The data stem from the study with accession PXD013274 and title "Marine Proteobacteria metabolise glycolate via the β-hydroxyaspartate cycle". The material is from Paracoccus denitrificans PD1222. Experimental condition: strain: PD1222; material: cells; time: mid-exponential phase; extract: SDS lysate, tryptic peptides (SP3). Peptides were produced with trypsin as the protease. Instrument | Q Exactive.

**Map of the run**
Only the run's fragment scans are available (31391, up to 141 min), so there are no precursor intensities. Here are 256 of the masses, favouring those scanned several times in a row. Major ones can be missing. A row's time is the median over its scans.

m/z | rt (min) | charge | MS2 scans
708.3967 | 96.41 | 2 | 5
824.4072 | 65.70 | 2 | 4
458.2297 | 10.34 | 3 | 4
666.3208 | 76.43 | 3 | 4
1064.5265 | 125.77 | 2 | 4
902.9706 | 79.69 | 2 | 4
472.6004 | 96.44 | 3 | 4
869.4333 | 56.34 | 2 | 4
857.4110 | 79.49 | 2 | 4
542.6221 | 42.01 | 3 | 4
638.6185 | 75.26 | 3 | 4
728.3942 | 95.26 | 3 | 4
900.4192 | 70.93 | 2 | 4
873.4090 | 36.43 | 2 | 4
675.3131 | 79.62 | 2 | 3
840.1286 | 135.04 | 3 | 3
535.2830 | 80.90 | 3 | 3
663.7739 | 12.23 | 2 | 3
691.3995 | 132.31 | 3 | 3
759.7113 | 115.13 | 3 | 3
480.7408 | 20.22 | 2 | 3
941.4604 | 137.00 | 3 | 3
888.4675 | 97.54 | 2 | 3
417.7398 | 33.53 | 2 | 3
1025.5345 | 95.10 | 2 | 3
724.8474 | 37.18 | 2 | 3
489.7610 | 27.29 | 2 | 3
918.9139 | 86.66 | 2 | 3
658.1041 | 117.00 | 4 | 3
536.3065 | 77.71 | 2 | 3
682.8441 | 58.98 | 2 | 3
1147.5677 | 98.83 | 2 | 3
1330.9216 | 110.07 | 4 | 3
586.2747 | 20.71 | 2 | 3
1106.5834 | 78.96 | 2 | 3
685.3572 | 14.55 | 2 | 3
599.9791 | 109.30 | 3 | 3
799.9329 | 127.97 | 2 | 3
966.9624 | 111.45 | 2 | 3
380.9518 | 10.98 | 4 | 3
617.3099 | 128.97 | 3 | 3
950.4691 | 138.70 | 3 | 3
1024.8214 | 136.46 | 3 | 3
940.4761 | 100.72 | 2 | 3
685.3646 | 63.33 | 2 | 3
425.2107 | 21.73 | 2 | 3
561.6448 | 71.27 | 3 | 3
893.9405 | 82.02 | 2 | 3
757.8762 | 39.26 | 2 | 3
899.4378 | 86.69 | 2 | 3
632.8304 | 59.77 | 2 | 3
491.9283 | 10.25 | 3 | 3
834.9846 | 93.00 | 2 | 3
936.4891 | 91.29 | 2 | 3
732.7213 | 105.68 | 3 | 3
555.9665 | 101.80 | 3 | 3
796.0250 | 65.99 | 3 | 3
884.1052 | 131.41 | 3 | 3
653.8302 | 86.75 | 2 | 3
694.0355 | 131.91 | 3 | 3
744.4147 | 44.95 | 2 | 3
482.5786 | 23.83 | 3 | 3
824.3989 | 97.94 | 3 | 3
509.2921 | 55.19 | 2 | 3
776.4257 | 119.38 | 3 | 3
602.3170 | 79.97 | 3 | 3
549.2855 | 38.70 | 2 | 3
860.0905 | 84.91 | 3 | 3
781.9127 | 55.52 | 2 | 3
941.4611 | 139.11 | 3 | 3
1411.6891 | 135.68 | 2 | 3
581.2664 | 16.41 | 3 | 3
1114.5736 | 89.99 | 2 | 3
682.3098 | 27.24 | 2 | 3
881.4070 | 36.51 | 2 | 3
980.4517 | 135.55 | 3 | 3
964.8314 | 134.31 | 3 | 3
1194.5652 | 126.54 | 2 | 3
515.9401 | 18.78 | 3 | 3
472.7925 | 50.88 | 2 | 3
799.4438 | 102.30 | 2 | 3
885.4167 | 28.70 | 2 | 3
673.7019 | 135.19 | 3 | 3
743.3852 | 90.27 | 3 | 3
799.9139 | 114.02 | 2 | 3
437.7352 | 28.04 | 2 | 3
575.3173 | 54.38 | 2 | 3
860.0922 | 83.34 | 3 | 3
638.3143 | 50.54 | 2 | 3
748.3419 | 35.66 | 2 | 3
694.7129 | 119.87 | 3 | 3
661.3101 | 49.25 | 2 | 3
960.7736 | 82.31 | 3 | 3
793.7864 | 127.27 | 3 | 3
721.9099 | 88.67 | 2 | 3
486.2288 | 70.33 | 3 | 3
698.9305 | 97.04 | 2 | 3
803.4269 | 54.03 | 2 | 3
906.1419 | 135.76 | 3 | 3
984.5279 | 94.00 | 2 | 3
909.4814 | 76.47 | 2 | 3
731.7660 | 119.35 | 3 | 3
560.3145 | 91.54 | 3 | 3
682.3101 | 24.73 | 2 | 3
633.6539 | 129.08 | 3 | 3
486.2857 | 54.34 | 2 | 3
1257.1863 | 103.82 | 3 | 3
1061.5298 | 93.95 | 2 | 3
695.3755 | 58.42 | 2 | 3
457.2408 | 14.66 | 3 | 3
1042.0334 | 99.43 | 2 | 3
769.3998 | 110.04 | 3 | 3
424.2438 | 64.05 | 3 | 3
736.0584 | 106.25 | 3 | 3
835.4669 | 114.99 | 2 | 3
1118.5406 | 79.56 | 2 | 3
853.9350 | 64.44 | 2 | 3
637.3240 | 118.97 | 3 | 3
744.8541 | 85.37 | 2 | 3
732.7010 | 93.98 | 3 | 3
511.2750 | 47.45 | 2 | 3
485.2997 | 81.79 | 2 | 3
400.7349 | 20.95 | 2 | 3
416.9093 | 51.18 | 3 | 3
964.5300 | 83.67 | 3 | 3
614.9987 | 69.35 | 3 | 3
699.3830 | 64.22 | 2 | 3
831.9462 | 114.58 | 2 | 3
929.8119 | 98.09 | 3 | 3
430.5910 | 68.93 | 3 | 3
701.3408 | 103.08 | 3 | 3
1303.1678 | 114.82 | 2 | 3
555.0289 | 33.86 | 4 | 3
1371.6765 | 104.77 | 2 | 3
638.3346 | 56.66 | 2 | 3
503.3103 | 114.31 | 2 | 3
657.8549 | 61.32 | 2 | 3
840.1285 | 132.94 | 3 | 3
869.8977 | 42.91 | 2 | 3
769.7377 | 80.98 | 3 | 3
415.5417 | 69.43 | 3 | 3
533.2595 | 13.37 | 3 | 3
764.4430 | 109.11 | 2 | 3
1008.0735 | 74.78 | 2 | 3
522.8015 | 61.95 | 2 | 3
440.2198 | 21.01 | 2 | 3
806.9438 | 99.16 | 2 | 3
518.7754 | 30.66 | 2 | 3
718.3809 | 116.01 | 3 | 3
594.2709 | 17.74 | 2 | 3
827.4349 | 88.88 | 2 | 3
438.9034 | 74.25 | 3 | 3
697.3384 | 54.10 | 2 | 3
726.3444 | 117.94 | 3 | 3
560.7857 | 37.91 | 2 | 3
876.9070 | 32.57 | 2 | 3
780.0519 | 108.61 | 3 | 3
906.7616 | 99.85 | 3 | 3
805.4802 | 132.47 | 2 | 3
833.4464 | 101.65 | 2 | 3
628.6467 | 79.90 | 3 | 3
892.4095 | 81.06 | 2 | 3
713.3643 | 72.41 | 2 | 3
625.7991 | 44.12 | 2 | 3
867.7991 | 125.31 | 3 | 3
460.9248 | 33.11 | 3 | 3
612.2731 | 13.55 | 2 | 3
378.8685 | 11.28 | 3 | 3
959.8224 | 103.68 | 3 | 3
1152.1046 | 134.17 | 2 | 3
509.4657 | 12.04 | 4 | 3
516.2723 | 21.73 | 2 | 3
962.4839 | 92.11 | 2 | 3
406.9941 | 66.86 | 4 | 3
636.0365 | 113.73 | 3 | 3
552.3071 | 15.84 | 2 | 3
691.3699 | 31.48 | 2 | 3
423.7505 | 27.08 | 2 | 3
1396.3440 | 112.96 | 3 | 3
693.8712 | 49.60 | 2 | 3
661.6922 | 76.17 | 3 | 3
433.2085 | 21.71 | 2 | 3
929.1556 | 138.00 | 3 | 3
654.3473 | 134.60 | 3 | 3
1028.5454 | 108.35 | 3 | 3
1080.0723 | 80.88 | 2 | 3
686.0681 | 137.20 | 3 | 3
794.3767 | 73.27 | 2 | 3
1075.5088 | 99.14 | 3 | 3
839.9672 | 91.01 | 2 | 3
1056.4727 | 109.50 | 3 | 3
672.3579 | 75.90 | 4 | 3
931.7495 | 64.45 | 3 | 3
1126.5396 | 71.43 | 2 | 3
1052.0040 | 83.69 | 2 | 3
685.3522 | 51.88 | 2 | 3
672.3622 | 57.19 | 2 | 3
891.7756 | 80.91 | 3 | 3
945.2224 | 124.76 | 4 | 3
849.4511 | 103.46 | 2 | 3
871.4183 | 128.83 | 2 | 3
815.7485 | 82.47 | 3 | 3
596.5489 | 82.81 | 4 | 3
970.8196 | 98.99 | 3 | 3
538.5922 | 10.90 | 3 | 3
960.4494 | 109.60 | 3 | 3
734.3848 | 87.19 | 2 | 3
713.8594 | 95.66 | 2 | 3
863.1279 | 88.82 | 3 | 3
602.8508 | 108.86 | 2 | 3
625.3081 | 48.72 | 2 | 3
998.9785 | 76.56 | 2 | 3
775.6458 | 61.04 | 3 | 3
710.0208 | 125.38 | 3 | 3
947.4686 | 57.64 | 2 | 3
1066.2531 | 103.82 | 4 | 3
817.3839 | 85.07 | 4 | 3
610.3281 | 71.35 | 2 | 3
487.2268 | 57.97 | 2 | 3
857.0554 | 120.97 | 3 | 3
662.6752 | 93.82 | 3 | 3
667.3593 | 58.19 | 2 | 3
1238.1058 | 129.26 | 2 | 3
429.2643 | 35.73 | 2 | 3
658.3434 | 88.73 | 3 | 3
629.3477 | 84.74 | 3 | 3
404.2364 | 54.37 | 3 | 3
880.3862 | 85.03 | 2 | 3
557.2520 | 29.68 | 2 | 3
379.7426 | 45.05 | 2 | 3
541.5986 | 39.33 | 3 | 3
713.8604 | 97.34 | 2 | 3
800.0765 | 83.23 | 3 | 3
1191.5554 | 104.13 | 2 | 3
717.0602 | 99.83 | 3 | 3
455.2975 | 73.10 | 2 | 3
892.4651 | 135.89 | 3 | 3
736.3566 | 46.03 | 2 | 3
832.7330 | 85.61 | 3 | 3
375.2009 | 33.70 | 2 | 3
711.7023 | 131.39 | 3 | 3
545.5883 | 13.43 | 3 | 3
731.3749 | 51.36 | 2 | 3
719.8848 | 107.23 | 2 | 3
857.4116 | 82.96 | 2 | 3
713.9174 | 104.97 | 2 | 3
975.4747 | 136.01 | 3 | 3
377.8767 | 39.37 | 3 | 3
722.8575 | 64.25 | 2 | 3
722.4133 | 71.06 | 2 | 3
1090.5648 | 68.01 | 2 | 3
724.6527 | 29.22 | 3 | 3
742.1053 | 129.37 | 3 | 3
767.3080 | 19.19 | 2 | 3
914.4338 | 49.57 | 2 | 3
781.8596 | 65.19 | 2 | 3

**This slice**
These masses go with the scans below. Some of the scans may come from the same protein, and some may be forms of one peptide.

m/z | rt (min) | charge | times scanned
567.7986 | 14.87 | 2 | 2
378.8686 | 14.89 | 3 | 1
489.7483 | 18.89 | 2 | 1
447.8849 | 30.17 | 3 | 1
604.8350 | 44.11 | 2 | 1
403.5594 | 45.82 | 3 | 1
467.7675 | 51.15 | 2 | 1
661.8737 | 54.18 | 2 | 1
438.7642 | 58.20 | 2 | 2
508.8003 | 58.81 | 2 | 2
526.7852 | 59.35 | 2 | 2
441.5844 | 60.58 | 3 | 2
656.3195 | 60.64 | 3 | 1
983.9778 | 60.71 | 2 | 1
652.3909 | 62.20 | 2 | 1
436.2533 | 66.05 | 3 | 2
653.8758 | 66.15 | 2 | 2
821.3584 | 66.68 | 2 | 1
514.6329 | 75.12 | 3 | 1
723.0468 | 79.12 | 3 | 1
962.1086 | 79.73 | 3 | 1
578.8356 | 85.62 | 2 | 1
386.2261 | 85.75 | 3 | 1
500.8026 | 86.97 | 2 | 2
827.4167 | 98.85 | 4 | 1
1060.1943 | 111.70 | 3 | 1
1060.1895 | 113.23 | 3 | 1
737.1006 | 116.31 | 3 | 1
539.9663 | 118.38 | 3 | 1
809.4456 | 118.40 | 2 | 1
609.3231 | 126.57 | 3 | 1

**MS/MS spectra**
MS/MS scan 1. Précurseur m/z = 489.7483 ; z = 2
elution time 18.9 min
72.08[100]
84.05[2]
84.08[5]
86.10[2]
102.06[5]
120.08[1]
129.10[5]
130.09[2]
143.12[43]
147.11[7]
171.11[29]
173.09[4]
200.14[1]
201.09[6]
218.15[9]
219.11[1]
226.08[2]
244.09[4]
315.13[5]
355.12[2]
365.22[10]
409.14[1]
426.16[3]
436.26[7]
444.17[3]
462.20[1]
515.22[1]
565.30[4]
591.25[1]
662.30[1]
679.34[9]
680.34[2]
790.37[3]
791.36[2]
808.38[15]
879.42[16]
Peptide matches:
#1 VAENEAFAK | 0.99
Protein: Large ribosomal subunit protein uL22 (rplV, A1B032)
Fragment assignments: 147.11 y_1+, 218.15 y_2+, 365.22 y_3+, 436.26 y_4+, 565.30 y_5+, 679.34 y_6+, 808.38 y_7+, 879.42 y_8+, 171.11 b_2+, 129.10 y_1-H2O+, 130.09 y_1-NH3+, 200.14 y_2-H2O+, 790.37 y_7-H2O+, 791.36 y_7-NH3+, 143.12 a_2+, 173.09 int(AE-CO), 201.09 int(AE), 219.11 int(AF), 226.08 int(EN-H2O), 244.09 int(EN), 315.13 int(AEN), 444.17 int(AENE), 462.20 int(NEAF), 72.08 immonium V, 84.05 immonium E-H2O, 84.08 immonium K-NH3, 102.06 immonium E, 120.08 immonium F

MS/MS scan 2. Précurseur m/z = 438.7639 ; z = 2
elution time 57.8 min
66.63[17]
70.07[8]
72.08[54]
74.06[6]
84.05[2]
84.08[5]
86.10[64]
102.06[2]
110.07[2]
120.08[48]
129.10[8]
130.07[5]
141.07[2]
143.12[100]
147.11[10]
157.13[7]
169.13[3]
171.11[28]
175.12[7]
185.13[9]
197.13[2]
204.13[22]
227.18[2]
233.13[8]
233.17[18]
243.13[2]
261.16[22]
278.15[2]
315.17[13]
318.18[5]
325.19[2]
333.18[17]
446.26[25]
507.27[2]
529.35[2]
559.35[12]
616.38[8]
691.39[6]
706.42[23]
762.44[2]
Peptide matches:
#1 AVFLIEGK | 0.99
Protein: Transcriptional regulator, LysR family (Pden_4311, A1BA31)
Fragment assignments: 147.11 y_1+, 204.13 y_2+, 333.18 y_3+, 446.26 y_4+, 559.35 y_5+, 706.42 y_6+, 171.11 b_2+, 318.18 b_3+, 129.10 y_1-H2O+, 315.17 y_3-H2O+, 143.12 a_2+, 227.18 int(LI), 233.17 int(FL-CO), 243.13 int(IE), 261.16 int(FL), 72.08 immonium V, 84.05 immonium E-H2O, 84.08 immonium K-NH3, 86.10 immonium L/I, 102.06 immonium E, 120.08 immonium F

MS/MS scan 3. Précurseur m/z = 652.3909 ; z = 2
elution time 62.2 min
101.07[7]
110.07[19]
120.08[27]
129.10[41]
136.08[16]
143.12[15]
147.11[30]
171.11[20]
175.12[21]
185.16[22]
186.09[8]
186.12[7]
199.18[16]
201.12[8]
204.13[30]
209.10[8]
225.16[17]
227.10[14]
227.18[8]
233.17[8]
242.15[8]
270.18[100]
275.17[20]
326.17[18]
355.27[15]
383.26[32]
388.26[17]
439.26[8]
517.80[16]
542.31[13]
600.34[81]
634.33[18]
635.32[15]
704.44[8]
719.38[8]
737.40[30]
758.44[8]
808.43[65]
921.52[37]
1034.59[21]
Peptide matches:
#1 LGVLLAHPDLAGK | 0.99
Protein: Chitooligosaccharide deacetylase (Pden_3795, A1B8L7)
Fragment assignments: 147.11 y_1+, 204.13 y_2+, 275.17 y_3+, 388.26 y_4+, 600.34 y_6+, 737.40 y_7+, 808.43 y_8+, 921.52 y_9+, 1034.59 y_10+, 517.80 y_10++, 171.11 b_2+, 270.18 b_3+, 383.26 b_4+, 704.44 b_7+, 129.10 y_1-H2O+, 186.12 y_2-H2O+, 719.38 y_7-H2O+, 143.12 a_2+, 355.27 a_4+, 199.18 int(LL-CO), 209.10 int(AH), 227.18 int(LL), 242.15 int(LAG), 326.17 int(PDL), 110.07 immonium H

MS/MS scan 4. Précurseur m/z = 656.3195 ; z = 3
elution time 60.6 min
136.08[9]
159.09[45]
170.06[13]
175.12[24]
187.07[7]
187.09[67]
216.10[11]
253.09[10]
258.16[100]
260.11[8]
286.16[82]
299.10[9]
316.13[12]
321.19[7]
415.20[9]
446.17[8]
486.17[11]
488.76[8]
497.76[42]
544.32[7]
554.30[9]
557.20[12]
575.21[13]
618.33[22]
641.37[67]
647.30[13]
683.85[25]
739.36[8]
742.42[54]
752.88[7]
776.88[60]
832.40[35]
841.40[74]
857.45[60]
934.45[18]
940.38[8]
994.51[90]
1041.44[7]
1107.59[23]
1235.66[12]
Peptide matches:
#1 VWEGEMGAIHDTPGGLAAR | 0.99
Protein: Chitooligosaccharide deacetylase (Pden_3795, A1B8L7)
Fragment assignments: 175.12 y_1+, 544.32 y_6+, 641.37 y_7+, 321.19 y_7++, 742.42 y_8+, 857.45 y_9+, 994.51 y_10+, 497.76 y_10++, 1107.59 y_11+, 554.30 y_11++, 1235.66 y_13+, 618.33 y_13++, 683.85 y_14++, 776.88 y_16++, 841.40 y_17++, 934.45 y_18++, 286.16 b_2+, 415.20 b_3+, 488.76 y_10-H2O++, 739.36 y_15-H2O++, 832.40 y_17-H2O++, 258.16 a_2+, 187.07 int(EG), 253.09 int(HD), 260.11 int(MGA), 316.13 int(WE), 159.09 immonium W

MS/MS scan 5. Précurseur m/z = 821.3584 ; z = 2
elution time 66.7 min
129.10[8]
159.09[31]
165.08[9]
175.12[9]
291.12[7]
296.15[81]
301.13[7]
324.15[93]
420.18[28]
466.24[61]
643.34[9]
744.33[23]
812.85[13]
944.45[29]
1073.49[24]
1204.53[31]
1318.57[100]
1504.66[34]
Peptide matches:
#1 HWNMESIYDYGAR | 0.99
Protein: Chitooligosaccharide deacetylase (Pden_3795, A1B8L7)
Fragment assignments: 175.12 y_1+, 466.24 y_4+, 744.33 y_6+, 944.45 y_8+, 1073.49 y_9+, 1204.53 y_10+, 1318.57 y_11+, 1504.66 y_12+, 324.15 b_2+, 420.18 b_3-H2O+, 296.15 a_2+, 812.85 prec-NH3++, 301.13 int(WN), 159.09 immonium W

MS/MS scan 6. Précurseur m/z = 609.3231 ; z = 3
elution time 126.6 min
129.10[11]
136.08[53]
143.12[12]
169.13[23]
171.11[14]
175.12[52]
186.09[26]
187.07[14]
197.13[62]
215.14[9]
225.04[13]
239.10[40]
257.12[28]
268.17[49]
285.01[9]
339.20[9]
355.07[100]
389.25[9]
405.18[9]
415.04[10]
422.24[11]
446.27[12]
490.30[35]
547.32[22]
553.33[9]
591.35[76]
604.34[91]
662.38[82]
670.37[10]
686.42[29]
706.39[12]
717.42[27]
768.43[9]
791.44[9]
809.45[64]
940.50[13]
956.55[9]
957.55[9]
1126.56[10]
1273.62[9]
Peptide matches:
#1 ITAPVAFGEMFATTLTR | 0.99
Protein: Transcriptional regulator, LysR family (Pden_4311, A1BA31)
Fragment assignments: 175.12 y_1+, 389.25 y_3+, 490.30 y_4+, 591.35 y_5+, 662.38 y_6+, 809.45 y_7+, 940.50 y_8+, 1126.56 y_10+, 1273.62 y_11+, 215.14 b_2+, 553.33 b_6+, 791.44 y_7-H2O+, 197.13 b_2-H2O+, 268.17 b_3-H2O+, 143.12 int(VA-CO), 171.11 int(VA), 187.07 int(GE), 339.20 int(APVA), 405.18 int(AFGE)

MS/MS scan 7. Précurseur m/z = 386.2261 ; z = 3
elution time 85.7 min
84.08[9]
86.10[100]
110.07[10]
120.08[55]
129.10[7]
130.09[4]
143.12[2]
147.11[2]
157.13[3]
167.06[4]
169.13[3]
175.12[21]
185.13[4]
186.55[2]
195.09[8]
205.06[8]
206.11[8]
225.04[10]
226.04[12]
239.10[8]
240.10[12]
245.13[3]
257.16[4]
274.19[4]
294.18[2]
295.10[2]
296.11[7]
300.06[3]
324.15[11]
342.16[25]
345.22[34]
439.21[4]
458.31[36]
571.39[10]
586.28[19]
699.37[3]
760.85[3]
Peptide matches:
#1 HGFPFIIAVR | 0.99
Protein: Chitooligosaccharide deacetylase (Pden_3795, A1B8L7)
Fragment assignments: 175.12 y_1+, 274.19 y_2+, 345.22 y_3+, 458.31 y_4+, 571.39 y_5+, 195.09 b_2+, 342.16 b_3+, 439.21 b_4+, 586.28 b_5+, 699.37 b_6+, 257.16 y_2-NH3+, 324.15 b_3-H2O+, 157.13 int(IA-CO), 185.13 int(IA), 245.13 int(FP), 86.10 immonium L/I, 110.07 immonium H, 120.08 immonium F

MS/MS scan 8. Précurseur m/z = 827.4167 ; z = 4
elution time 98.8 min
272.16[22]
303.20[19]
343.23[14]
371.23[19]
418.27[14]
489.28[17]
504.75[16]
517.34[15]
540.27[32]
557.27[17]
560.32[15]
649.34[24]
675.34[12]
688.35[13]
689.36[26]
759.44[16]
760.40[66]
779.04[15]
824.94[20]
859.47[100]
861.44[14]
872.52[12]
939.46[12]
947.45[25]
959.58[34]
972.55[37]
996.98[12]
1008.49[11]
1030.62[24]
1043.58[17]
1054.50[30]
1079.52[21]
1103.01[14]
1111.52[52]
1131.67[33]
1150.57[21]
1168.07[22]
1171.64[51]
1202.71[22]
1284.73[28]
Peptide matches:
#1 KC(+57.02)LQSAIANAENNHNLDVDNLIVAEAWVGK | 0.90
Protein: Large ribosomal subunit protein uL22 (rplV, A1B032)
Fragment assignments: 303.20 y_3+, 489.28 y_4+, 560.32 y_5+, 689.36 y_6+, 760.40 y_7+, 859.47 y_8+, 972.55 y_9+, 688.35 b_6+, 947.45 b_17++, 996.98 b_18++, 1054.50 b_19++, 1111.52 b_20++, 1168.07 b_21++, 779.04 b_21+++, 649.34 y_12-NH3++, 1103.01 b_20-NH3++, 272.16 int(SAI)
Likely co-fragmented peptide: AIHQQAPDFAAQATASEILVTGIK, 3+, precursor 827.44. Ions: 418.27 y_4+, 517.34 y_5+, 959.58 y_9+, 1008.49 b_9+, 1030.62 y_10+, 1079.52 b_10+, 1131.67 y_11+, 1150.57 b_11+, 1202.71 y_12+

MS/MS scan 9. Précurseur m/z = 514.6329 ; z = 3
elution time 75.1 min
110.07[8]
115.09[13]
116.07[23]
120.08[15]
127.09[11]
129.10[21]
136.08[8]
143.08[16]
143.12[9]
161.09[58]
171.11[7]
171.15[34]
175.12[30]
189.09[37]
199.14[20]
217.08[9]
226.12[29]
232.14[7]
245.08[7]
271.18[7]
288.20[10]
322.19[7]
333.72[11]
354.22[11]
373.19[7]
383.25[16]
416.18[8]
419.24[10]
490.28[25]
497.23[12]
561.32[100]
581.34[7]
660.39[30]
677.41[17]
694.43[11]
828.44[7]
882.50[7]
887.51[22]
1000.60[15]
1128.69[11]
Peptide matches:
#1 TSPQKLNLVAAMIR | 0.99
Protein: Large ribosomal subunit protein uL22 (rplV, A1B032)
Fragment assignments: 175.12 y_1+, 288.20 y_2+, 419.24 y_3+, 490.28 y_4+, 561.32 y_5+, 660.39 y_6+, 887.51 y_8+, 1000.60 y_9+, 1128.69 y_10+, 677.41 y_12++, 189.09 b_2+, 882.50 b_8+, 271.18 y_2-NH3+, 322.19 y_6-NH3++, 161.09 a_2+, 115.09 int(AA-CO), 143.08 int(AA), 143.12 int(VA-CO), 171.11 int(VA), 226.12 int(PQ), 354.22 int(PQK), 581.34 int(PQKLN), 694.43 int(PQKLNL)

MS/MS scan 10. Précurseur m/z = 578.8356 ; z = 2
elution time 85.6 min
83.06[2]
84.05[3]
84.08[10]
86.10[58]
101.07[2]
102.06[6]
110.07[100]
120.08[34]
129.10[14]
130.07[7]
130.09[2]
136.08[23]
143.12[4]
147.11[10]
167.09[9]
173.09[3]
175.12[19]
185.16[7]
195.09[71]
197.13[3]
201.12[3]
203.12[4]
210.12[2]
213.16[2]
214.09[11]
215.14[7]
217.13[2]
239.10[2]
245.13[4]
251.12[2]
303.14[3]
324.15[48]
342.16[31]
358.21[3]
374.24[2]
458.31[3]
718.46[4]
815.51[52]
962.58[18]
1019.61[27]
The same neutral mass as scan 7, at another charge and at about the same time. The peaks in common include scan 7's b_2+, b_3+, y_1+ and y_4+.
Peptide matches:
#1 HGFPFIIAVR | 0.99
Protein: Chitooligosaccharide deacetylase (Pden_3795, A1B8L7)
Fragment assignments: 175.12 y_1+, 458.31 y_4+, 718.46 y_6+, 815.51 y_7+, 962.58 y_8+, 1019.61 y_9+, 195.09 b_2+, 342.16 b_3+, 324.15 b_3-H2O+, 167.09 a_2+, 217.13 int(FP-CO), 245.13 int(FP), 358.21 int(PFI), 374.24 int(FII), 86.10 immonium L/I, 110.07 immonium H, 120.08 immonium F

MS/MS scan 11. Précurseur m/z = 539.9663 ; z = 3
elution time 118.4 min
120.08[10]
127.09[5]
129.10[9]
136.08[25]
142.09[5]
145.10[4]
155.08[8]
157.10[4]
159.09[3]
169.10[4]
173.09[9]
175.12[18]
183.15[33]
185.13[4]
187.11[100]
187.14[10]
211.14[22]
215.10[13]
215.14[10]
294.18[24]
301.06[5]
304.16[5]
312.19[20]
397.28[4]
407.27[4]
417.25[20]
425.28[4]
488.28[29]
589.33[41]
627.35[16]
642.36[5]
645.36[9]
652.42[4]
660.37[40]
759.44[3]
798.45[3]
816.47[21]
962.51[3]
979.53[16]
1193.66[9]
Peptide matches:
#1 DVPLTIYGVATALER | 0.99
Protein: Chitooligosaccharide deacetylase (Pden_3795, A1B8L7)
Fragment assignments: 175.12 y_1+, 304.16 y_2+, 417.25 y_3+, 488.28 y_4+, 589.33 y_5+, 660.37 y_6+, 759.44 y_7+, 816.47 y_8+, 979.53 y_9+, 1193.66 y_11+, 215.10 b_2+, 642.36 y_6-H2O+, 798.45 y_8-H2O+, 962.51 y_9-NH3+, 645.36 y_12-NH3++, 187.11 a_2+, 129.10 int(GV-CO), 145.10 int(AT-CO), 155.08 int(AT-H2O), 157.10 int(GV), 173.09 int(AT), 183.15 int(PL-CO), 185.13 int(AL), 187.14 int(LT-CO), 211.14 int(PL), 215.14 int(LT), 294.18 int(PLT-H2O), 312.19 int(PLT), 425.28 int(PLTI), 136.08 immonium Y

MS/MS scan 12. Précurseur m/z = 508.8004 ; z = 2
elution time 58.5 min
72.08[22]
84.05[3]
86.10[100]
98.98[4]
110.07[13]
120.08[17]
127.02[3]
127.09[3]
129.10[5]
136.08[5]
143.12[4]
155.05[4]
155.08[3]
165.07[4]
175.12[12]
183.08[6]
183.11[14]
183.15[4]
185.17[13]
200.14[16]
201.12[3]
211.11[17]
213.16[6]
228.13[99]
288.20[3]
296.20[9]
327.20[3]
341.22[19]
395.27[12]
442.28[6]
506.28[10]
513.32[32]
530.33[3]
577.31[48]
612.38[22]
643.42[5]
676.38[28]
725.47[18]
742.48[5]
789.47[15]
Peptide matches:
#1 LNLVAAM(+15.99)IR | 0.99
Protein: Large ribosomal subunit protein uL22 (rplV, A1B032)
Fragment assignments: 175.12 y_1+, 288.20 y_2+, 506.28 y_4+, 577.31 y_5+, 676.38 y_6+, 789.47 y_7+, 228.13 b_2+, 341.22 b_3+, 442.28 y_4-CH4SO+, 513.32 y_5-CH4SO+, 612.38 y_6-CH4SO+, 725.47 y_7-CH4SO+, 211.11 b_2-NH3+, 200.14 a_2+, 185.17 int(LV-CO), 213.16 int(LV), 327.20 int(NLV), 72.08 immonium V, 86.10 immonium L/I

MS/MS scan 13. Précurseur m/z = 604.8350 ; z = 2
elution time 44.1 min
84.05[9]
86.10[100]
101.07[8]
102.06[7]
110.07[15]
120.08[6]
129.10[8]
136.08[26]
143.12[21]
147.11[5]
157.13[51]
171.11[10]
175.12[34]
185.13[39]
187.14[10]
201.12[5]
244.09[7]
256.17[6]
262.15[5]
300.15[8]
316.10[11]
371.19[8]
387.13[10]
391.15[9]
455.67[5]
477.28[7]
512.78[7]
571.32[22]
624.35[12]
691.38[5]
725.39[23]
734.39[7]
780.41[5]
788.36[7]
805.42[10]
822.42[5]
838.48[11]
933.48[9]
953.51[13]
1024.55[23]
Peptide matches:
#1 ALADLTFSSKR | 0.99
Protein: Large ribosomal subunit protein uL22 (rplV, A1B032)
Fragment assignments: 175.12 y_1+, 477.28 y_4+, 624.35 y_5+, 725.39 y_6+, 838.48 y_7+, 953.51 y_8+, 1024.55 y_9+, 512.78 y_9++, 185.13 b_2+, 256.17 b_3+, 371.19 b_4+, 157.13 a_2+, 300.15 int(LAD), 86.10 immonium L/I, 120.08 immonium F

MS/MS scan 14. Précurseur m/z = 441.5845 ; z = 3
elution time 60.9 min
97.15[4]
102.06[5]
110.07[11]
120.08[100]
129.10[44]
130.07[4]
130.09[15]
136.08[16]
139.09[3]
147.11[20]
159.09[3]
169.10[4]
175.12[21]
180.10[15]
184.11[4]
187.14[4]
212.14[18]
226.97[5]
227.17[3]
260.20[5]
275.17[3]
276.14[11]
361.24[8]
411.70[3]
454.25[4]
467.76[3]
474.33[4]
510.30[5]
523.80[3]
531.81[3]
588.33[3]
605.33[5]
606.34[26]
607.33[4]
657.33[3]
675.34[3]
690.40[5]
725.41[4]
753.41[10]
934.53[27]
Peptide matches:
#1 IM(+15.99)KPFSEITIK | 0.99
Protein: Large ribosomal subunit protein uL22 (rplV, A1B032)
Fragment assignments: 147.11 y_1+, 260.20 y_2+, 361.24 y_3+, 474.33 y_4+, 690.40 y_6+, 934.53 y_8+, 467.76 y_8++, 531.81 y_9++, 605.33 y_10++, 129.10 y_1-H2O+, 130.09 y_1-NH3+, 276.14 int(M(+15.99)K), 102.06 immonium E, 120.08 immonium F

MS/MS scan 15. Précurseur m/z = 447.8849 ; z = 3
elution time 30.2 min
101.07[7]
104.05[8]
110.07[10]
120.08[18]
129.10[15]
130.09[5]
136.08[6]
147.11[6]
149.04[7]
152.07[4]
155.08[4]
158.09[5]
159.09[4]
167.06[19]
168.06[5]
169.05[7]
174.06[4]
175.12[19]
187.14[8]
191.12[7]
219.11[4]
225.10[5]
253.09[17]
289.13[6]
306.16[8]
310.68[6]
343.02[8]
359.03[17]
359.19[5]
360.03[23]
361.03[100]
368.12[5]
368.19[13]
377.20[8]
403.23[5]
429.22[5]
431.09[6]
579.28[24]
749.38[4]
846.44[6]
Peptide matches:
#1 DHDKPGIMAAMR | 0.99
Protein: Chitooligosaccharide deacetylase (Pden_3795, A1B8L7)
Fragment assignments: 175.12 y_1+, 306.16 y_2+, 377.20 y_3+, 579.28 y_5+, 749.38 y_7+, 846.44 y_8+, 253.09 b_2+, 368.12 b_3+, 158.09 y_1-NH3+, 289.13 y_2-NH3+, 359.19 y_3-H2O+, 225.10 a_2+, 104.05 immonium M, 110.07 immonium H

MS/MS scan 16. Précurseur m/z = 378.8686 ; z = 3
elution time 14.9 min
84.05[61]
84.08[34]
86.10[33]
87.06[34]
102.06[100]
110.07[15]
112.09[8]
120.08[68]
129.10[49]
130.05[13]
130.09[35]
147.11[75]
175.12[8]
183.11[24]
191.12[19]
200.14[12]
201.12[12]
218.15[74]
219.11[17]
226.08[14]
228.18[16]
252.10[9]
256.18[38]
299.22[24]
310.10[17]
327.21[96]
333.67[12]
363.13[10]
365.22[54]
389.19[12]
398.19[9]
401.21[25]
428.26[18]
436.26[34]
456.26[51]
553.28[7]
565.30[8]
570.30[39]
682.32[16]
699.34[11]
Against scan 1, the neutral mass is about 156.10 Da heavier. Shared peaks include scan 1's y_1+, y_2+, y_3+, y_4+ and y_5+. Moved by the same mass: that scan's b_2+ to 327.21 (b_3+ here).
Peptide matches:
#1 RVAENEAFAK | 0.99
Protein: Large ribosomal subunit protein uL22 (rplV, A1B032)
Fragment assignments: 147.11 y_1+, 218.15 y_2+, 365.22 y_3+, 183.11 y_3++, 436.26 y_4+, 565.30 y_5+, 256.18 b_2+, 327.21 b_3+, 456.26 b_4+, 570.30 b_5+, 699.34 b_6+, 129.10 y_1-H2O+, 130.09 y_1-NH3+, 200.14 y_2-H2O+, 201.12 y_2-NH3+, 120.08 b_2-NH3++, 553.28 b_5-NH3+, 682.32 b_6-NH3+, 228.18 a_2+, 299.22 a_3+, 428.26 a_4+, 191.12 int(AF-CO), 219.11 int(AF), 84.05 immonium E-H2O, 84.08 immonium K-NH3, 87.06 immonium N, 102.06 immonium E, 112.09 immonium R-NH3

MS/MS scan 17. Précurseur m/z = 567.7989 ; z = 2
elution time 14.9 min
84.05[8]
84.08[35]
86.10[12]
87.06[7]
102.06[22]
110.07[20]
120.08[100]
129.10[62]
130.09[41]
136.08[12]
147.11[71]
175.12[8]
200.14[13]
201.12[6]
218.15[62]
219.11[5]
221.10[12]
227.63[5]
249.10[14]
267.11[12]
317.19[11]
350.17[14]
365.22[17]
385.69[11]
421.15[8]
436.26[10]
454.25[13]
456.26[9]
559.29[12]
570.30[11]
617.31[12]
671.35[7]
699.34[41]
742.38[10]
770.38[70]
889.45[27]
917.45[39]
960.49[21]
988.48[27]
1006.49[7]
Same neutral mass as scan 16, at another charge and at about the same time. Recurring here: scan 16's b_4+, b_5+, b_6+, y_1+, y_2+, y_3+ and y_4+.
Peptide matches:
#1 RVAENEAFAK | 0.99
Protein: Large ribosomal subunit protein uL22 (rplV, A1B032)
Fragment assignments: 147.11 y_1+, 218.15 y_2+, 365.22 y_3+, 436.26 y_4+, 456.26 b_4+, 570.30 b_5+, 699.34 b_6+, 350.17 b_6++, 770.38 b_7+, 385.69 b_7++, 917.45 b_8+, 988.48 b_9+, 129.10 y_1-H2O+, 130.09 y_1-NH3+, 200.14 y_2-H2O+, 201.12 y_2-NH3+, 671.35 a_6+, 742.38 a_7+, 889.45 a_8+, 960.49 a_9+, 559.29 prec-NH3++, 219.11 int(AF), 84.05 immonium E-H2O, 84.08 immonium K-NH3, 87.06 immonium N, 102.06 immonium E, 120.08 immonium F

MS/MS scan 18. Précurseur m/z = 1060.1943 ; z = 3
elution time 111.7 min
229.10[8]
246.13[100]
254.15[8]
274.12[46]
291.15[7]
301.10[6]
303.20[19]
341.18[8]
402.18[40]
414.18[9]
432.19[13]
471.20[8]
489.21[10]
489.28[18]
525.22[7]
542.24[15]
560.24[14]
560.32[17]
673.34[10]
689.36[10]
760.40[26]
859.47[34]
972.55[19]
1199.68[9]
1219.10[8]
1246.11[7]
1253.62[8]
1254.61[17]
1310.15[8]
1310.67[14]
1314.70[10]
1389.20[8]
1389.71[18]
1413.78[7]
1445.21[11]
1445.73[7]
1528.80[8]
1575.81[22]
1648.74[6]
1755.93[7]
Against scan 8, this peptide measures about 128.08 Da lighter. Shared peaks include scan 8's y_3+, y_4+, y_5+, y_6+, y_7+, y_8+ and y_9+.
Peptide matches:
#1 C(+57.02)LQSAIANAENNHNLDVDNLIVAEAWVGK | 0.99
Protein: Large ribosomal subunit protein uL22 (rplV, A1B032)
Fragment assignments: 303.20 y_3+, 489.28 y_4+, 560.32 y_5+, 689.36 y_6+, 760.40 y_7+, 859.47 y_8+, 972.55 y_9+, 1199.68 y_11+, 1314.70 y_12+, 1413.78 y_13+, 1528.80 y_14+, 1755.93 y_16+, 1253.62 y_23++, 1389.20 y_26++, 274.12 b_2+, 402.18 b_3+, 489.21 b_4+, 673.34 b_6+, 471.20 b_4-H2O+, 542.24 b_5-H2O+, 246.13 a_2+, 1389.71 y_26++ isotope

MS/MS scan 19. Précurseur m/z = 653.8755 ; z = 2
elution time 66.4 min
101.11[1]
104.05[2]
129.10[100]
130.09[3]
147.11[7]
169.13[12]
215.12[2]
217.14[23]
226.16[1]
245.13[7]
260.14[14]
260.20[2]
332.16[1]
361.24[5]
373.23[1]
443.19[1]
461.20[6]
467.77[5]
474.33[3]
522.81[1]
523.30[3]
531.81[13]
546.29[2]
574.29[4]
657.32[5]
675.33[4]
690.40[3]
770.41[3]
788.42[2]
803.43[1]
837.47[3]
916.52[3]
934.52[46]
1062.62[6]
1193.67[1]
Relative to scan 14, the neutral mass is about 16.00 Da lighter. The peaks in common include that scan's y_1+, y_2+, y_3+, y_4+, y_6+, y_8+, y_8++ and y_9++.
Peptide matches:
#1 IMKPFSEITIK | 0.99
Protein: Large ribosomal subunit protein uL22 (rplV, A1B032)
Fragment assignments: 147.11 y_1+, 260.20 y_2+, 361.24 y_3+, 474.33 y_4+, 690.40 y_6+, 837.47 y_7+, 934.52 y_8+, 467.77 y_8++, 1062.62 y_9+, 531.81 y_9++, 245.13 b_2+, 373.23 b_3+, 129.10 y_1-H2O+, 130.09 y_1-NH3+, 916.52 y_8-H2O+, 522.81 y_9-H2O++, 523.30 y_9-NH3++, 217.14 a_2+, 226.16 int(KP), 260.14 int(MK), 332.16 int(PFS), 461.20 int(PFSE), 574.29 int(PFSEI), 675.33 int(PFSEIT), 101.11 immonium K, 104.05 immonium M

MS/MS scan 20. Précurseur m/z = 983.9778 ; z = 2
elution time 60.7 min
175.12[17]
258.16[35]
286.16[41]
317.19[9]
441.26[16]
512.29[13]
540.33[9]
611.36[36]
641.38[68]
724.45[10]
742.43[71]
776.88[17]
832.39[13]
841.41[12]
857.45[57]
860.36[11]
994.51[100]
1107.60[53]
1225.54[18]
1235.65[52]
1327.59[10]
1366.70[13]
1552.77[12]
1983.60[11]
The same neutral mass as scan 4, at another charge and at about the same time. The peaks in common include scan 4's y_7+, y_8+, y_9+, y_10+, y_11+, y_13+, y_16++ and y_17++.
Peptide matches:
#1 VWEGEMGAIHDTPGGLAAR | 0.99
Protein: Chitooligosaccharide deacetylase (Pden_3795, A1B8L7)
Fragment assignments: 175.12 y_1+, 317.19 y_3+, 641.38 y_7+, 742.43 y_8+, 857.45 y_9+, 994.51 y_10+, 1107.60 y_11+, 1235.65 y_13+, 1366.70 y_14+, 1552.77 y_16+, 776.88 y_16++, 841.41 y_17++, 286.16 b_2+, 860.36 b_8+, 1225.54 b_11+, 832.39 y_17-H2O++, 258.16 a_2+

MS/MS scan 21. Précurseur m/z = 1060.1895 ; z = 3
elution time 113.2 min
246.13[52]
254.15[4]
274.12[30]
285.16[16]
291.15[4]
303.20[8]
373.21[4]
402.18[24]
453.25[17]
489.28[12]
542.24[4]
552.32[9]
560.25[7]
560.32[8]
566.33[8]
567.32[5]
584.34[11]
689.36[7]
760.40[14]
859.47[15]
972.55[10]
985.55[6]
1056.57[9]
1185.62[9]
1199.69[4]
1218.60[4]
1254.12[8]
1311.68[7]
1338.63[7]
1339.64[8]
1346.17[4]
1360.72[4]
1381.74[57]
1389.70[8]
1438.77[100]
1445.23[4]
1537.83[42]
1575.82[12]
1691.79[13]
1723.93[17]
The same precursor as scan 18, but 2 min later. Shared peaks include that scan's y_3+, y_4+, y_5+, y_6+, y_7+, y_8+, y_9+ and y_11+.
Peptide matches:
#1 C(+57.02)LQSAIANAENNHNLDVDNLIVAEAWVGK | 0.90
Protein: Large ribosomal subunit protein uL22 (rplV, A1B032)
Fragment assignments: 303.20 y_3+, 489.28 y_4+, 560.32 y_5+, 689.36 y_6+, 760.40 y_7+, 859.47 y_8+, 972.55 y_9+, 1199.69 y_11+, 274.12 b_2+, 402.18 b_3+, 560.25 b_5+, 542.24 b_5-H2O+, 246.13 a_2+
Likely co-fragmented peptide: GNLLSVVGPVEAQAEAAQVLR, 2+, precursor 1061.09. Ions: 285.16 b_3+, 584.34 b_6+, 1185.62 y_11+, 1381.74 y_13+, 1438.77 y_14+, 1537.83 y_15+, 1723.93 y_17+

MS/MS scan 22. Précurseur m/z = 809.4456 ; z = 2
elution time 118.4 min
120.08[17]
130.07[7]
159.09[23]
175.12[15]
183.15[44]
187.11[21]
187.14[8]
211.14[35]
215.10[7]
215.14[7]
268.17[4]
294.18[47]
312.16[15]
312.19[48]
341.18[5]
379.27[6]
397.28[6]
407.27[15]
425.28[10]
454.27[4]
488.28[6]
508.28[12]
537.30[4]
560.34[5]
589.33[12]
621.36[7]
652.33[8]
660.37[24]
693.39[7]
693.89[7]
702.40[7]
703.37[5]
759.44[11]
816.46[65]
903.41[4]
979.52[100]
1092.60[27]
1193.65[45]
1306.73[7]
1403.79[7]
Same neutral mass as scan 11, at another charge and at about the same time. Shared peaks include scan 11's y_1+, y_4+, y_5+, y_6+, y_7+, y_8+, y_9+ and y_11+.
Peptide matches:
#1 DVPLTIYGVATALER | 0.99
Protein: Chitooligosaccharide deacetylase (Pden_3795, A1B8L7)
Fragment assignments: 175.12 y_1+, 488.28 y_4+, 589.33 y_5+, 660.37 y_6+, 759.44 y_7+, 816.46 y_8+, 979.52 y_9+, 1092.60 y_10+, 1193.65 y_11+, 1306.73 y_12+, 1403.79 y_13+, 702.40 y_13++, 215.10 b_2+, 312.16 b_3+, 693.39 y_13-H2O++, 508.28 b_5-H2O+, 621.36 b_6-H2O+, 187.11 a_2+, 183.15 int(PL-CO), 187.14 int(LT-CO), 211.14 int(PL), 215.14 int(LT), 294.18 int(PLT-H2O), 312.19 int(PLT), 693.89 y_13-H2O++ isotope

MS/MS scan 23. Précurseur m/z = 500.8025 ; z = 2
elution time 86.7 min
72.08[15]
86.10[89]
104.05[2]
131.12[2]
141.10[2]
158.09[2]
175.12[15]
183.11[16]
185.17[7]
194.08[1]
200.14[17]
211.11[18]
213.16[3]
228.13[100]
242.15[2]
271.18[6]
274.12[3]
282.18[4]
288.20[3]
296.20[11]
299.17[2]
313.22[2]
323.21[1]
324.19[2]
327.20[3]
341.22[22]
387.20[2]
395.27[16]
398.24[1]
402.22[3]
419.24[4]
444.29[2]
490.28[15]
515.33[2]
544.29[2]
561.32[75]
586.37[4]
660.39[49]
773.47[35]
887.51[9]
Relative to scan 12, this peptide measures about 16.00 Da lighter. Recurring here: that scan's b_2+, b_3+, y_1+ and y_2+. Moved by the same mass: scan 12's y_4+ to 490.28, y_5+ to 561.32, y_6+ to 660.39, y_7+ to 773.47.
Peptide matches:
#1 LNLVAAMIR | 0.99
Protein: Large ribosomal subunit protein uL22 (rplV, A1B032)
Fragment assignments: 175.12 y_1+, 288.20 y_2+, 419.24 y_3+, 490.28 y_4+, 561.32 y_5+, 660.39 y_6+, 773.47 y_7+, 887.51 y_8+, 228.13 b_2+, 341.22 b_3+, 158.09 y_1-NH3+, 271.18 y_2-NH3+, 402.22 y_3-NH3+, 544.29 y_5-NH3+, 211.11 b_2-NH3+, 323.21 b_3-H2O+, 324.19 b_3-NH3+, 200.14 a_2+, 313.22 a_3+, 185.17 int(LV-CO), 213.16 int(LV), 242.15 int(VAA), 274.12 int(AAM), 327.20 int(NLV), 387.20 int(AAMI), 398.24 int(NLVA), 72.08 immonium V, 86.10 immonium L/I, 104.05 immonium M

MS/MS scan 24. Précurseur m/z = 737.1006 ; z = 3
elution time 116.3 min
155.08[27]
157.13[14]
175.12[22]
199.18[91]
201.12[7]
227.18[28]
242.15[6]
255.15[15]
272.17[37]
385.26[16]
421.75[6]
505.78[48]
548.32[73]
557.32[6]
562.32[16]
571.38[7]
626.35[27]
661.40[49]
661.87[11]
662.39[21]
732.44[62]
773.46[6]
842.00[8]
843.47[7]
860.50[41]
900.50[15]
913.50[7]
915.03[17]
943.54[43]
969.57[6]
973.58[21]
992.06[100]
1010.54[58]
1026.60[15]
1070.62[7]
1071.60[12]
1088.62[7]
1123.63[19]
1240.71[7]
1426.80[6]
Peptide matches:
#1 LLPGFVRPQLDIQALYLPR | 0.99
Protein: Transcriptional regulator, LysR family (Pden_4311, A1BA31)
Fragment assignments: 175.12 y_1+, 272.17 y_2+, 385.26 y_3+, 548.32 y_4+, 661.40 y_5+, 732.44 y_6+, 860.50 y_7+, 973.58 y_8+, 1088.62 y_9+, 1426.80 y_12+, 915.03 y_15++, 943.54 y_16++, 992.06 y_17++, 227.18 b_2+, 969.57 b_17++, 255.15 y_2-NH3+, 843.47 y_7-NH3+, 199.18 a_2+, 155.08 int(PG), 242.15 int(QL), 557.32 int(PGFVR)

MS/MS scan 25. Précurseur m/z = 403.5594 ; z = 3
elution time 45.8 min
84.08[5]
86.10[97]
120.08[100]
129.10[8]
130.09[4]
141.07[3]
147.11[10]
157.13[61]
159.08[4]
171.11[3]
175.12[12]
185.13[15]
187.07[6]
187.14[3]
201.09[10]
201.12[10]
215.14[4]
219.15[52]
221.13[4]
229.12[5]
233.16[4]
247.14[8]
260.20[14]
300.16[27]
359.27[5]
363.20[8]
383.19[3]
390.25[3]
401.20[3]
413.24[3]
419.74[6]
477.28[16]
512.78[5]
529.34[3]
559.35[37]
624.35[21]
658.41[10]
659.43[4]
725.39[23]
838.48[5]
Same neutral mass as scan 13, in a different charge state, but 2 min later. Shared peaks include that scan's b_2+, y_1+, y_4+, y_5+, y_6+, y_7+ and y_9++.
Peptide matches:
#1 ALADLTFSSKR | 0.99
Protein: Large ribosomal subunit protein uL22 (rplV, A1B032)
Fragment assignments: 175.12 y_1+, 390.25 y_3+, 477.28 y_4+, 624.35 y_5+, 725.39 y_6+, 363.20 y_6++, 838.48 y_7+, 419.74 y_7++, 512.78 y_9++, 185.13 b_2+, 157.13 a_2+, 159.08 int(AD-CO), 187.07 int(AD), 187.14 int(LT-CO), 201.12 int(DL-CO), 215.14 int(LT), 229.12 int(DL), 300.16 int(LAD), 401.20 int(ADLT), 413.24 int(LADL), 84.08 immonium K-NH3, 86.10 immonium L/I, 120.08 immonium F

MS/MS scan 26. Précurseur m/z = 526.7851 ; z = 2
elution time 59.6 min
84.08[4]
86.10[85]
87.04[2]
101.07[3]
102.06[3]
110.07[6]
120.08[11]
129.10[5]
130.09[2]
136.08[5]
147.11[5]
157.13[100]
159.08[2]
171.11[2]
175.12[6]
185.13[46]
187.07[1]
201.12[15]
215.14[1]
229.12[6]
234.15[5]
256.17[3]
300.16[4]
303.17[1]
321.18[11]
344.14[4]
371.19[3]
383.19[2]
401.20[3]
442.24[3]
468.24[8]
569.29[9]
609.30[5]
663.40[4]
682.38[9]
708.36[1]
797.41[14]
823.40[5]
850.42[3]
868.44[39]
Compared with scan 13, this peptide measures about 156.10 Da lighter. The peaks in common include that scan's b_2+, b_3+ and b_4+. Shifted by that mass: scan 13's y_4+ to 321.18 (y_3+ here), y_5+ to 468.24 (y_4+ here), y_6+ to 569.29 (y_5+ here), y_7+ to 682.38 (y_6+ here), y_8+ to 797.41 (y_7+ here).
Peptide matches:
#1 ALADLTFSSK | 0.99
Protein: Large ribosomal subunit protein uL22 (rplV, A1B032)
Fragment assignments: 147.11 y_1+, 234.15 y_2+, 321.18 y_3+, 468.24 y_4+, 569.29 y_5+, 682.38 y_6+, 797.41 y_7+, 868.44 y_8+, 185.13 b_2+, 256.17 b_3+, 371.19 b_4+, 129.10 y_1-H2O+, 130.09 y_1-NH3+, 303.17 y_3-H2O+, 850.42 y_8-H2O+, 157.13 a_2+, 159.08 int(AD-CO), 187.07 int(AD), 201.12 int(DL-CO), 215.14 int(LT), 229.12 int(DL), 300.16 int(LAD), 401.20 int(ADLT), 84.08 immonium K-NH3, 86.10 immonium L/I, 120.08 immonium F

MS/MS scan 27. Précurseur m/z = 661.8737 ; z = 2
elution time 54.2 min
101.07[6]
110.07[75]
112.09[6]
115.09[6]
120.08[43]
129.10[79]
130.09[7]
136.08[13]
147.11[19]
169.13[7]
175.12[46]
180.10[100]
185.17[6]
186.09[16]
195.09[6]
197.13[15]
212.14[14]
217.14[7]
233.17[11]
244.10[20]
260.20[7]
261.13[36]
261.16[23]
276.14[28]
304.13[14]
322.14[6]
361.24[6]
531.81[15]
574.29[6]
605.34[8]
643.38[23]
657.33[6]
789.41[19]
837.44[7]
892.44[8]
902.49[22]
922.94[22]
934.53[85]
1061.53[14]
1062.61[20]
Same neutral mass as scan 14, in a different charge state, but 7 min earlier. The peaks in common include scan 14's y_1+, y_2+, y_3+, y_8+, y_9++ and y_10++.
Peptide matches:
#1 IM(+15.99)KPFSEITIK | 0.99
Protein: Large ribosomal subunit protein uL22 (rplV, A1B032)
Fragment assignments: 147.11 y_1+, 260.20 y_2+, 361.24 y_3+, 934.53 y_8+, 1062.61 y_9+, 531.81 y_9++, 605.34 y_10++, 261.13 b_2+, 129.10 y_1-H2O+, 130.09 y_1-NH3+, 197.13 b_2-CH4SO+, 120.08 immonium F

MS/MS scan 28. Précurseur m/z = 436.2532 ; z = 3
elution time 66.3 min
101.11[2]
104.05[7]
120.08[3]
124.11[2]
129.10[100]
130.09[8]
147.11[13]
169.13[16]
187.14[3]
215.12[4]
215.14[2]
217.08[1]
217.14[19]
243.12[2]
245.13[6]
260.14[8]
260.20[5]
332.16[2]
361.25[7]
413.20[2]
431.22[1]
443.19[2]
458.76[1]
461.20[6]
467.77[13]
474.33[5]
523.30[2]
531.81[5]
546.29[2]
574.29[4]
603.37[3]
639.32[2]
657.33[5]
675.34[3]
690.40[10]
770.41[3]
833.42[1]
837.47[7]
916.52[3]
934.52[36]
The same neutral mass as scan 19, at another charge and at about the same time. Recurring here: that scan's y_2+, y_3+, y_4+, y_6+, y_7+, y_8+, y_8++ and y_9++.
Peptide matches:
#1 IMKPFSEITIK | 0.99
Protein: Large ribosomal subunit protein uL22 (rplV, A1B032)
Fragment assignments: 147.11 y_1+, 260.20 y_2+, 361.25 y_3+, 474.33 y_4+, 603.37 y_5+, 690.40 y_6+, 837.47 y_7+, 934.52 y_8+, 467.77 y_8++, 531.81 y_9++, 245.13 b_2+, 833.42 b_7+, 129.10 y_1-H2O+, 130.09 y_1-NH3+, 916.52 y_8-H2O+, 458.76 y_8-H2O++, 523.30 y_9-NH3++, 217.14 a_2+, 187.14 int(IT-CO), 215.14 int(IT), 217.08 int(SE), 260.14 int(MK), 332.16 int(PFS), 431.22 int(SEIT), 461.20 int(PFSE), 574.29 int(PFSEI), 675.34 int(PFSEIT), 101.11 immonium K, 104.05 immonium M, 120.08 immonium F

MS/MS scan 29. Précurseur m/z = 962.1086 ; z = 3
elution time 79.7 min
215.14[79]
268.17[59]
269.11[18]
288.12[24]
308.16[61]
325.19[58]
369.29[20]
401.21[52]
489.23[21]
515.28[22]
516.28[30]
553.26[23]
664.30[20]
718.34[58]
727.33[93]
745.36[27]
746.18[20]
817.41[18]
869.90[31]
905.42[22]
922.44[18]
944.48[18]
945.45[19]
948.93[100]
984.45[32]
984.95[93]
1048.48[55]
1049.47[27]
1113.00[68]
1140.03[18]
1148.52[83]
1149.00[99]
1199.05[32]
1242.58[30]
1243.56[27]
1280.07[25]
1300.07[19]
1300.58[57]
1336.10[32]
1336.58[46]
Peptide matches:
#1 LTADSTAEQASAGLDSLTDDERAEFDR | 0.99
Protein: Chitooligosaccharide deacetylase (Pden_3795, A1B8L7)
Fragment assignments: 922.44 y_7+, 727.33 y_12++, 869.90 y_15++, 905.42 y_16++, 948.93 y_17++, 984.45 y_18++, 1048.48 y_19++, 1113.00 y_20++, 1148.52 y_21++, 1199.05 y_22++, 1300.07 y_24++, 215.14 b_2+, 401.21 b_4+, 268.17 b_3-H2O+, 288.12 int(TAD)

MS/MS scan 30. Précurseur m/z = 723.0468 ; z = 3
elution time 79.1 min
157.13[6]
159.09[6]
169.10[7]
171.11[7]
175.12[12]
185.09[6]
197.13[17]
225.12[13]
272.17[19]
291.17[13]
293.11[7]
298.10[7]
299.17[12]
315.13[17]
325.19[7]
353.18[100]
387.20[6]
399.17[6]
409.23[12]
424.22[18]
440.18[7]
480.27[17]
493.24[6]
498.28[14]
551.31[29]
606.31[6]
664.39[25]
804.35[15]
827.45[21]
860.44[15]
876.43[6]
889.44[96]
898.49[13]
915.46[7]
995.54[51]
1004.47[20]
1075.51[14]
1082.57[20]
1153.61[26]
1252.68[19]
Peptide matches:
#1 IGQTETWVVASPAYLAAHPR | 0.99
Protein: Transcriptional regulator, LysR family (Pden_4311, A1BA31)
Fragment assignments: 175.12 y_1+, 272.17 y_2+, 409.23 y_3+, 480.27 y_4+, 551.31 y_5+, 664.39 y_6+, 827.45 y_7+, 898.49 y_8+, 995.54 y_9+, 498.28 y_9++, 1082.57 y_10+, 1153.61 y_11+, 1252.68 y_12+, 171.11 b_2+, 299.17 b_3+, 915.46 b_8+, 169.10 int(PA), 185.09 int(SP), 387.20 int(TWV), 159.09 immonium W

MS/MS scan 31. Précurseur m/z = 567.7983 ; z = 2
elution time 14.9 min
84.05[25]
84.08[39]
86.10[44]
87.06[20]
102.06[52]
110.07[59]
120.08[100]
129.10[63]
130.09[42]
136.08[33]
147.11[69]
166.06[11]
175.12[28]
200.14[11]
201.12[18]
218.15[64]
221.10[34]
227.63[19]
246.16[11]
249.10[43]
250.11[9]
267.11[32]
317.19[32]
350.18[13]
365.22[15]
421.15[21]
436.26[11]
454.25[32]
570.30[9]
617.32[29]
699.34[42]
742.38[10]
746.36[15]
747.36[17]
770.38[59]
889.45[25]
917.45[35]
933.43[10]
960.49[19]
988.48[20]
Same precursor as scan 17 and at about the same time. Recurring here: that scan's b_6++, b_7+, b_8+, b_9+, y_1+, y_2+, y_3+ and y_4+.
Peptide matches:
#1 RVAENEAFAK | 0.99
Protein: Large ribosomal subunit protein uL22 (rplV, A1B032)
Fragment assignments: 147.11 y_1+, 218.15 y_2+, 365.22 y_3+, 436.26 y_4+, 570.30 b_5+, 699.34 b_6+, 350.18 b_6++, 770.38 b_7+, 917.45 b_8+, 988.48 b_9+, 129.10 y_1-H2O+, 130.09 y_1-NH3+, 200.14 y_2-H2O+, 201.12 y_2-NH3+, 742.38 a_7+, 889.45 a_8+, 960.49 a_9+, 84.05 immonium E-H2O, 84.08 immonium K-NH3, 87.06 immonium N, 102.06 immonium E, 120.08 immonium F
Likely co-fragmented peptide: EHGDLSENAEYHAAR, 3+, precursor 566.92. Ions: 175.12 y_1+, 246.16 y_2+, 267.11 b_2+, 317.19 y_3+, 454.25 y_4+, 617.32 y_5+, 746.36 y_6+

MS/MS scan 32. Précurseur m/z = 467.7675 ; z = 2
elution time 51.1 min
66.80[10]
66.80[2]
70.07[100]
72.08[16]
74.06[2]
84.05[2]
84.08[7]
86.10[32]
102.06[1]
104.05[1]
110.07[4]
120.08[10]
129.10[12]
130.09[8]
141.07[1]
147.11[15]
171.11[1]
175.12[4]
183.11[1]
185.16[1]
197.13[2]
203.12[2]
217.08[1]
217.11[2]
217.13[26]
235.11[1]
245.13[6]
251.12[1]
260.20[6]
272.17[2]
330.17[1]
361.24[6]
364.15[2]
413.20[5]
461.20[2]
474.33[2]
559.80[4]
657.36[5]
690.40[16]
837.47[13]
Compared with scan 19, the neutral mass is about 372.22 Da lighter. The peaks in common include scan 19's y_1+, y_2+, y_3+, y_4+, y_6+ and y_7+.
Peptide matches:
#1 PFSEITIK | 0.99
Protein: Large ribosomal subunit protein uL22 (rplV, A1B032)
Fragment assignments: 147.11 y_1+, 260.20 y_2+, 361.24 y_3+, 474.33 y_4+, 690.40 y_6+, 837.47 y_7+, 245.13 b_2+, 461.20 b_4+, 129.10 y_1-H2O+, 130.09 y_1-NH3+, 217.13 a_2+, 217.08 int(SE), 235.11 int(FS), 330.17 int(SEI), 364.15 int(FSE), 70.07 immonium P, 74.06 immonium T, 84.05 immonium E-H2O, 84.08 immonium K-NH3, 86.10 immonium L/I, 102.06 immonium E, 120.08 immonium F

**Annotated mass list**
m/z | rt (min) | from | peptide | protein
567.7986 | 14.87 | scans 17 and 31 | RVAENEAFAK | rplV
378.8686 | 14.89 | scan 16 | RVAENEAFAK | rplV
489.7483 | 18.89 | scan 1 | VAENEAFAK | rplV
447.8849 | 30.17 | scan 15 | DHDKPGIMAAMR | Chitooligosaccharide deacetylase (A1B8L7)
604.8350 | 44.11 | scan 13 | ALADLTFSSKR | rplV
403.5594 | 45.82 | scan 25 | ALADLTFSSKR | rplV
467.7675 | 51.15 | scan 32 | PFSEITIK | rplV
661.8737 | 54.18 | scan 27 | IM(+15.99)KPFSEITIK | rplV
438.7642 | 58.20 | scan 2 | AVFLIEGK | Transcriptional regulator, LysR family (A1BA31)
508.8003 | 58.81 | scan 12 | LNLVAAM(+15.99)IR | rplV
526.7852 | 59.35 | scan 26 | ALADLTFSSK | rplV
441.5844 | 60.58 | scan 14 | IM(+15.99)KPFSEITIK | rplV
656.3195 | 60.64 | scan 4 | VWEGEMGAIHDTPGGLAAR | Chitooligosaccharide deacetylase (A1B8L7)
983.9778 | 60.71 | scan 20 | VWEGEMGAIHDTPGGLAAR | Chitooligosaccharide deacetylase (A1B8L7)
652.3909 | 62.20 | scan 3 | LGVLLAHPDLAGK | Chitooligosaccharide deacetylase (A1B8L7)
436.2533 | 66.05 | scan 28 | IMKPFSEITIK | rplV
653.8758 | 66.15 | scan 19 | IMKPFSEITIK | rplV
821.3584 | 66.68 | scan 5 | HWNMESIYDYGAR | Chitooligosaccharide deacetylase (A1B8L7)
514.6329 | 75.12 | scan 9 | TSPQKLNLVAAMIR | rplV
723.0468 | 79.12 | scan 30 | IGQTETWVVASPAYLAAHPR | Transcriptional regulator, LysR family (A1BA31)
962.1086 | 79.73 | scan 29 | LTADSTAEQASAGLDSLTDDERAEFDR | Chitooligosaccharide deacetylase (A1B8L7)
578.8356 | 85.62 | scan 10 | HGFPFIIAVR | Chitooligosaccharide deacetylase (A1B8L7)
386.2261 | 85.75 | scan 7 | HGFPFIIAVR | Chitooligosaccharide deacetylase (A1B8L7)
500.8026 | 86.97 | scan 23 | LNLVAAMIR | rplV
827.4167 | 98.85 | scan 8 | KC(+57.02)LQSAIANAENNHNLDVDNLIVAEAWVGK | rplV
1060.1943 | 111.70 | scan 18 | C(+57.02)LQSAIANAENNHNLDVDNLIVAEAWVGK | rplV
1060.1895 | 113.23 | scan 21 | C(+57.02)LQSAIANAENNHNLDVDNLIVAEAWVGK | rplV
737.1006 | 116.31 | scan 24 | LLPGFVRPQLDIQALYLPR | Transcriptional regulator, LysR family (A1BA31)
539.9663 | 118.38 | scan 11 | DVPLTIYGVATALER | Chitooligosaccharide deacetylase (A1B8L7)
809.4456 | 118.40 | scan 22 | DVPLTIYGVATALER | Chitooligosaccharide deacetylase (A1B8L7)
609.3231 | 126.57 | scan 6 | ITAPVAFGEMFATTLTR | Transcriptional regulator, LysR family (A1BA31)

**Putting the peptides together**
- Scans 1, 8, 9, 12, 13, 14, 16, 17, 18, 19, 21, 23, 25, 26, 27, 28, 31 and 32: 10 peptides of Large ribosomal subunit protein uL22 (rplV, A1B032). These scans cover residues 9-18, 24-37, 44-54, 61-90 and 108-118 of its 126 residues.
- Scans 2, 6, 24 and 30: 4 peptides of Transcriptional regulator, LysR family (Pden_4311, A1BA31). These scans cover residues 96-112, 158-177, 201-208 and 256-274 of its 303 residues.
- Scans 3, 4, 5, 7, 10, 11, 15, 20, 22 and 29: 7 peptides of Chitooligosaccharide deacetylase (Pden_3795, A1B8L7). These scans cover residues 66-78, 90-104, 330-348, 362-374, 381-407 and 416-437 of its 470 residues.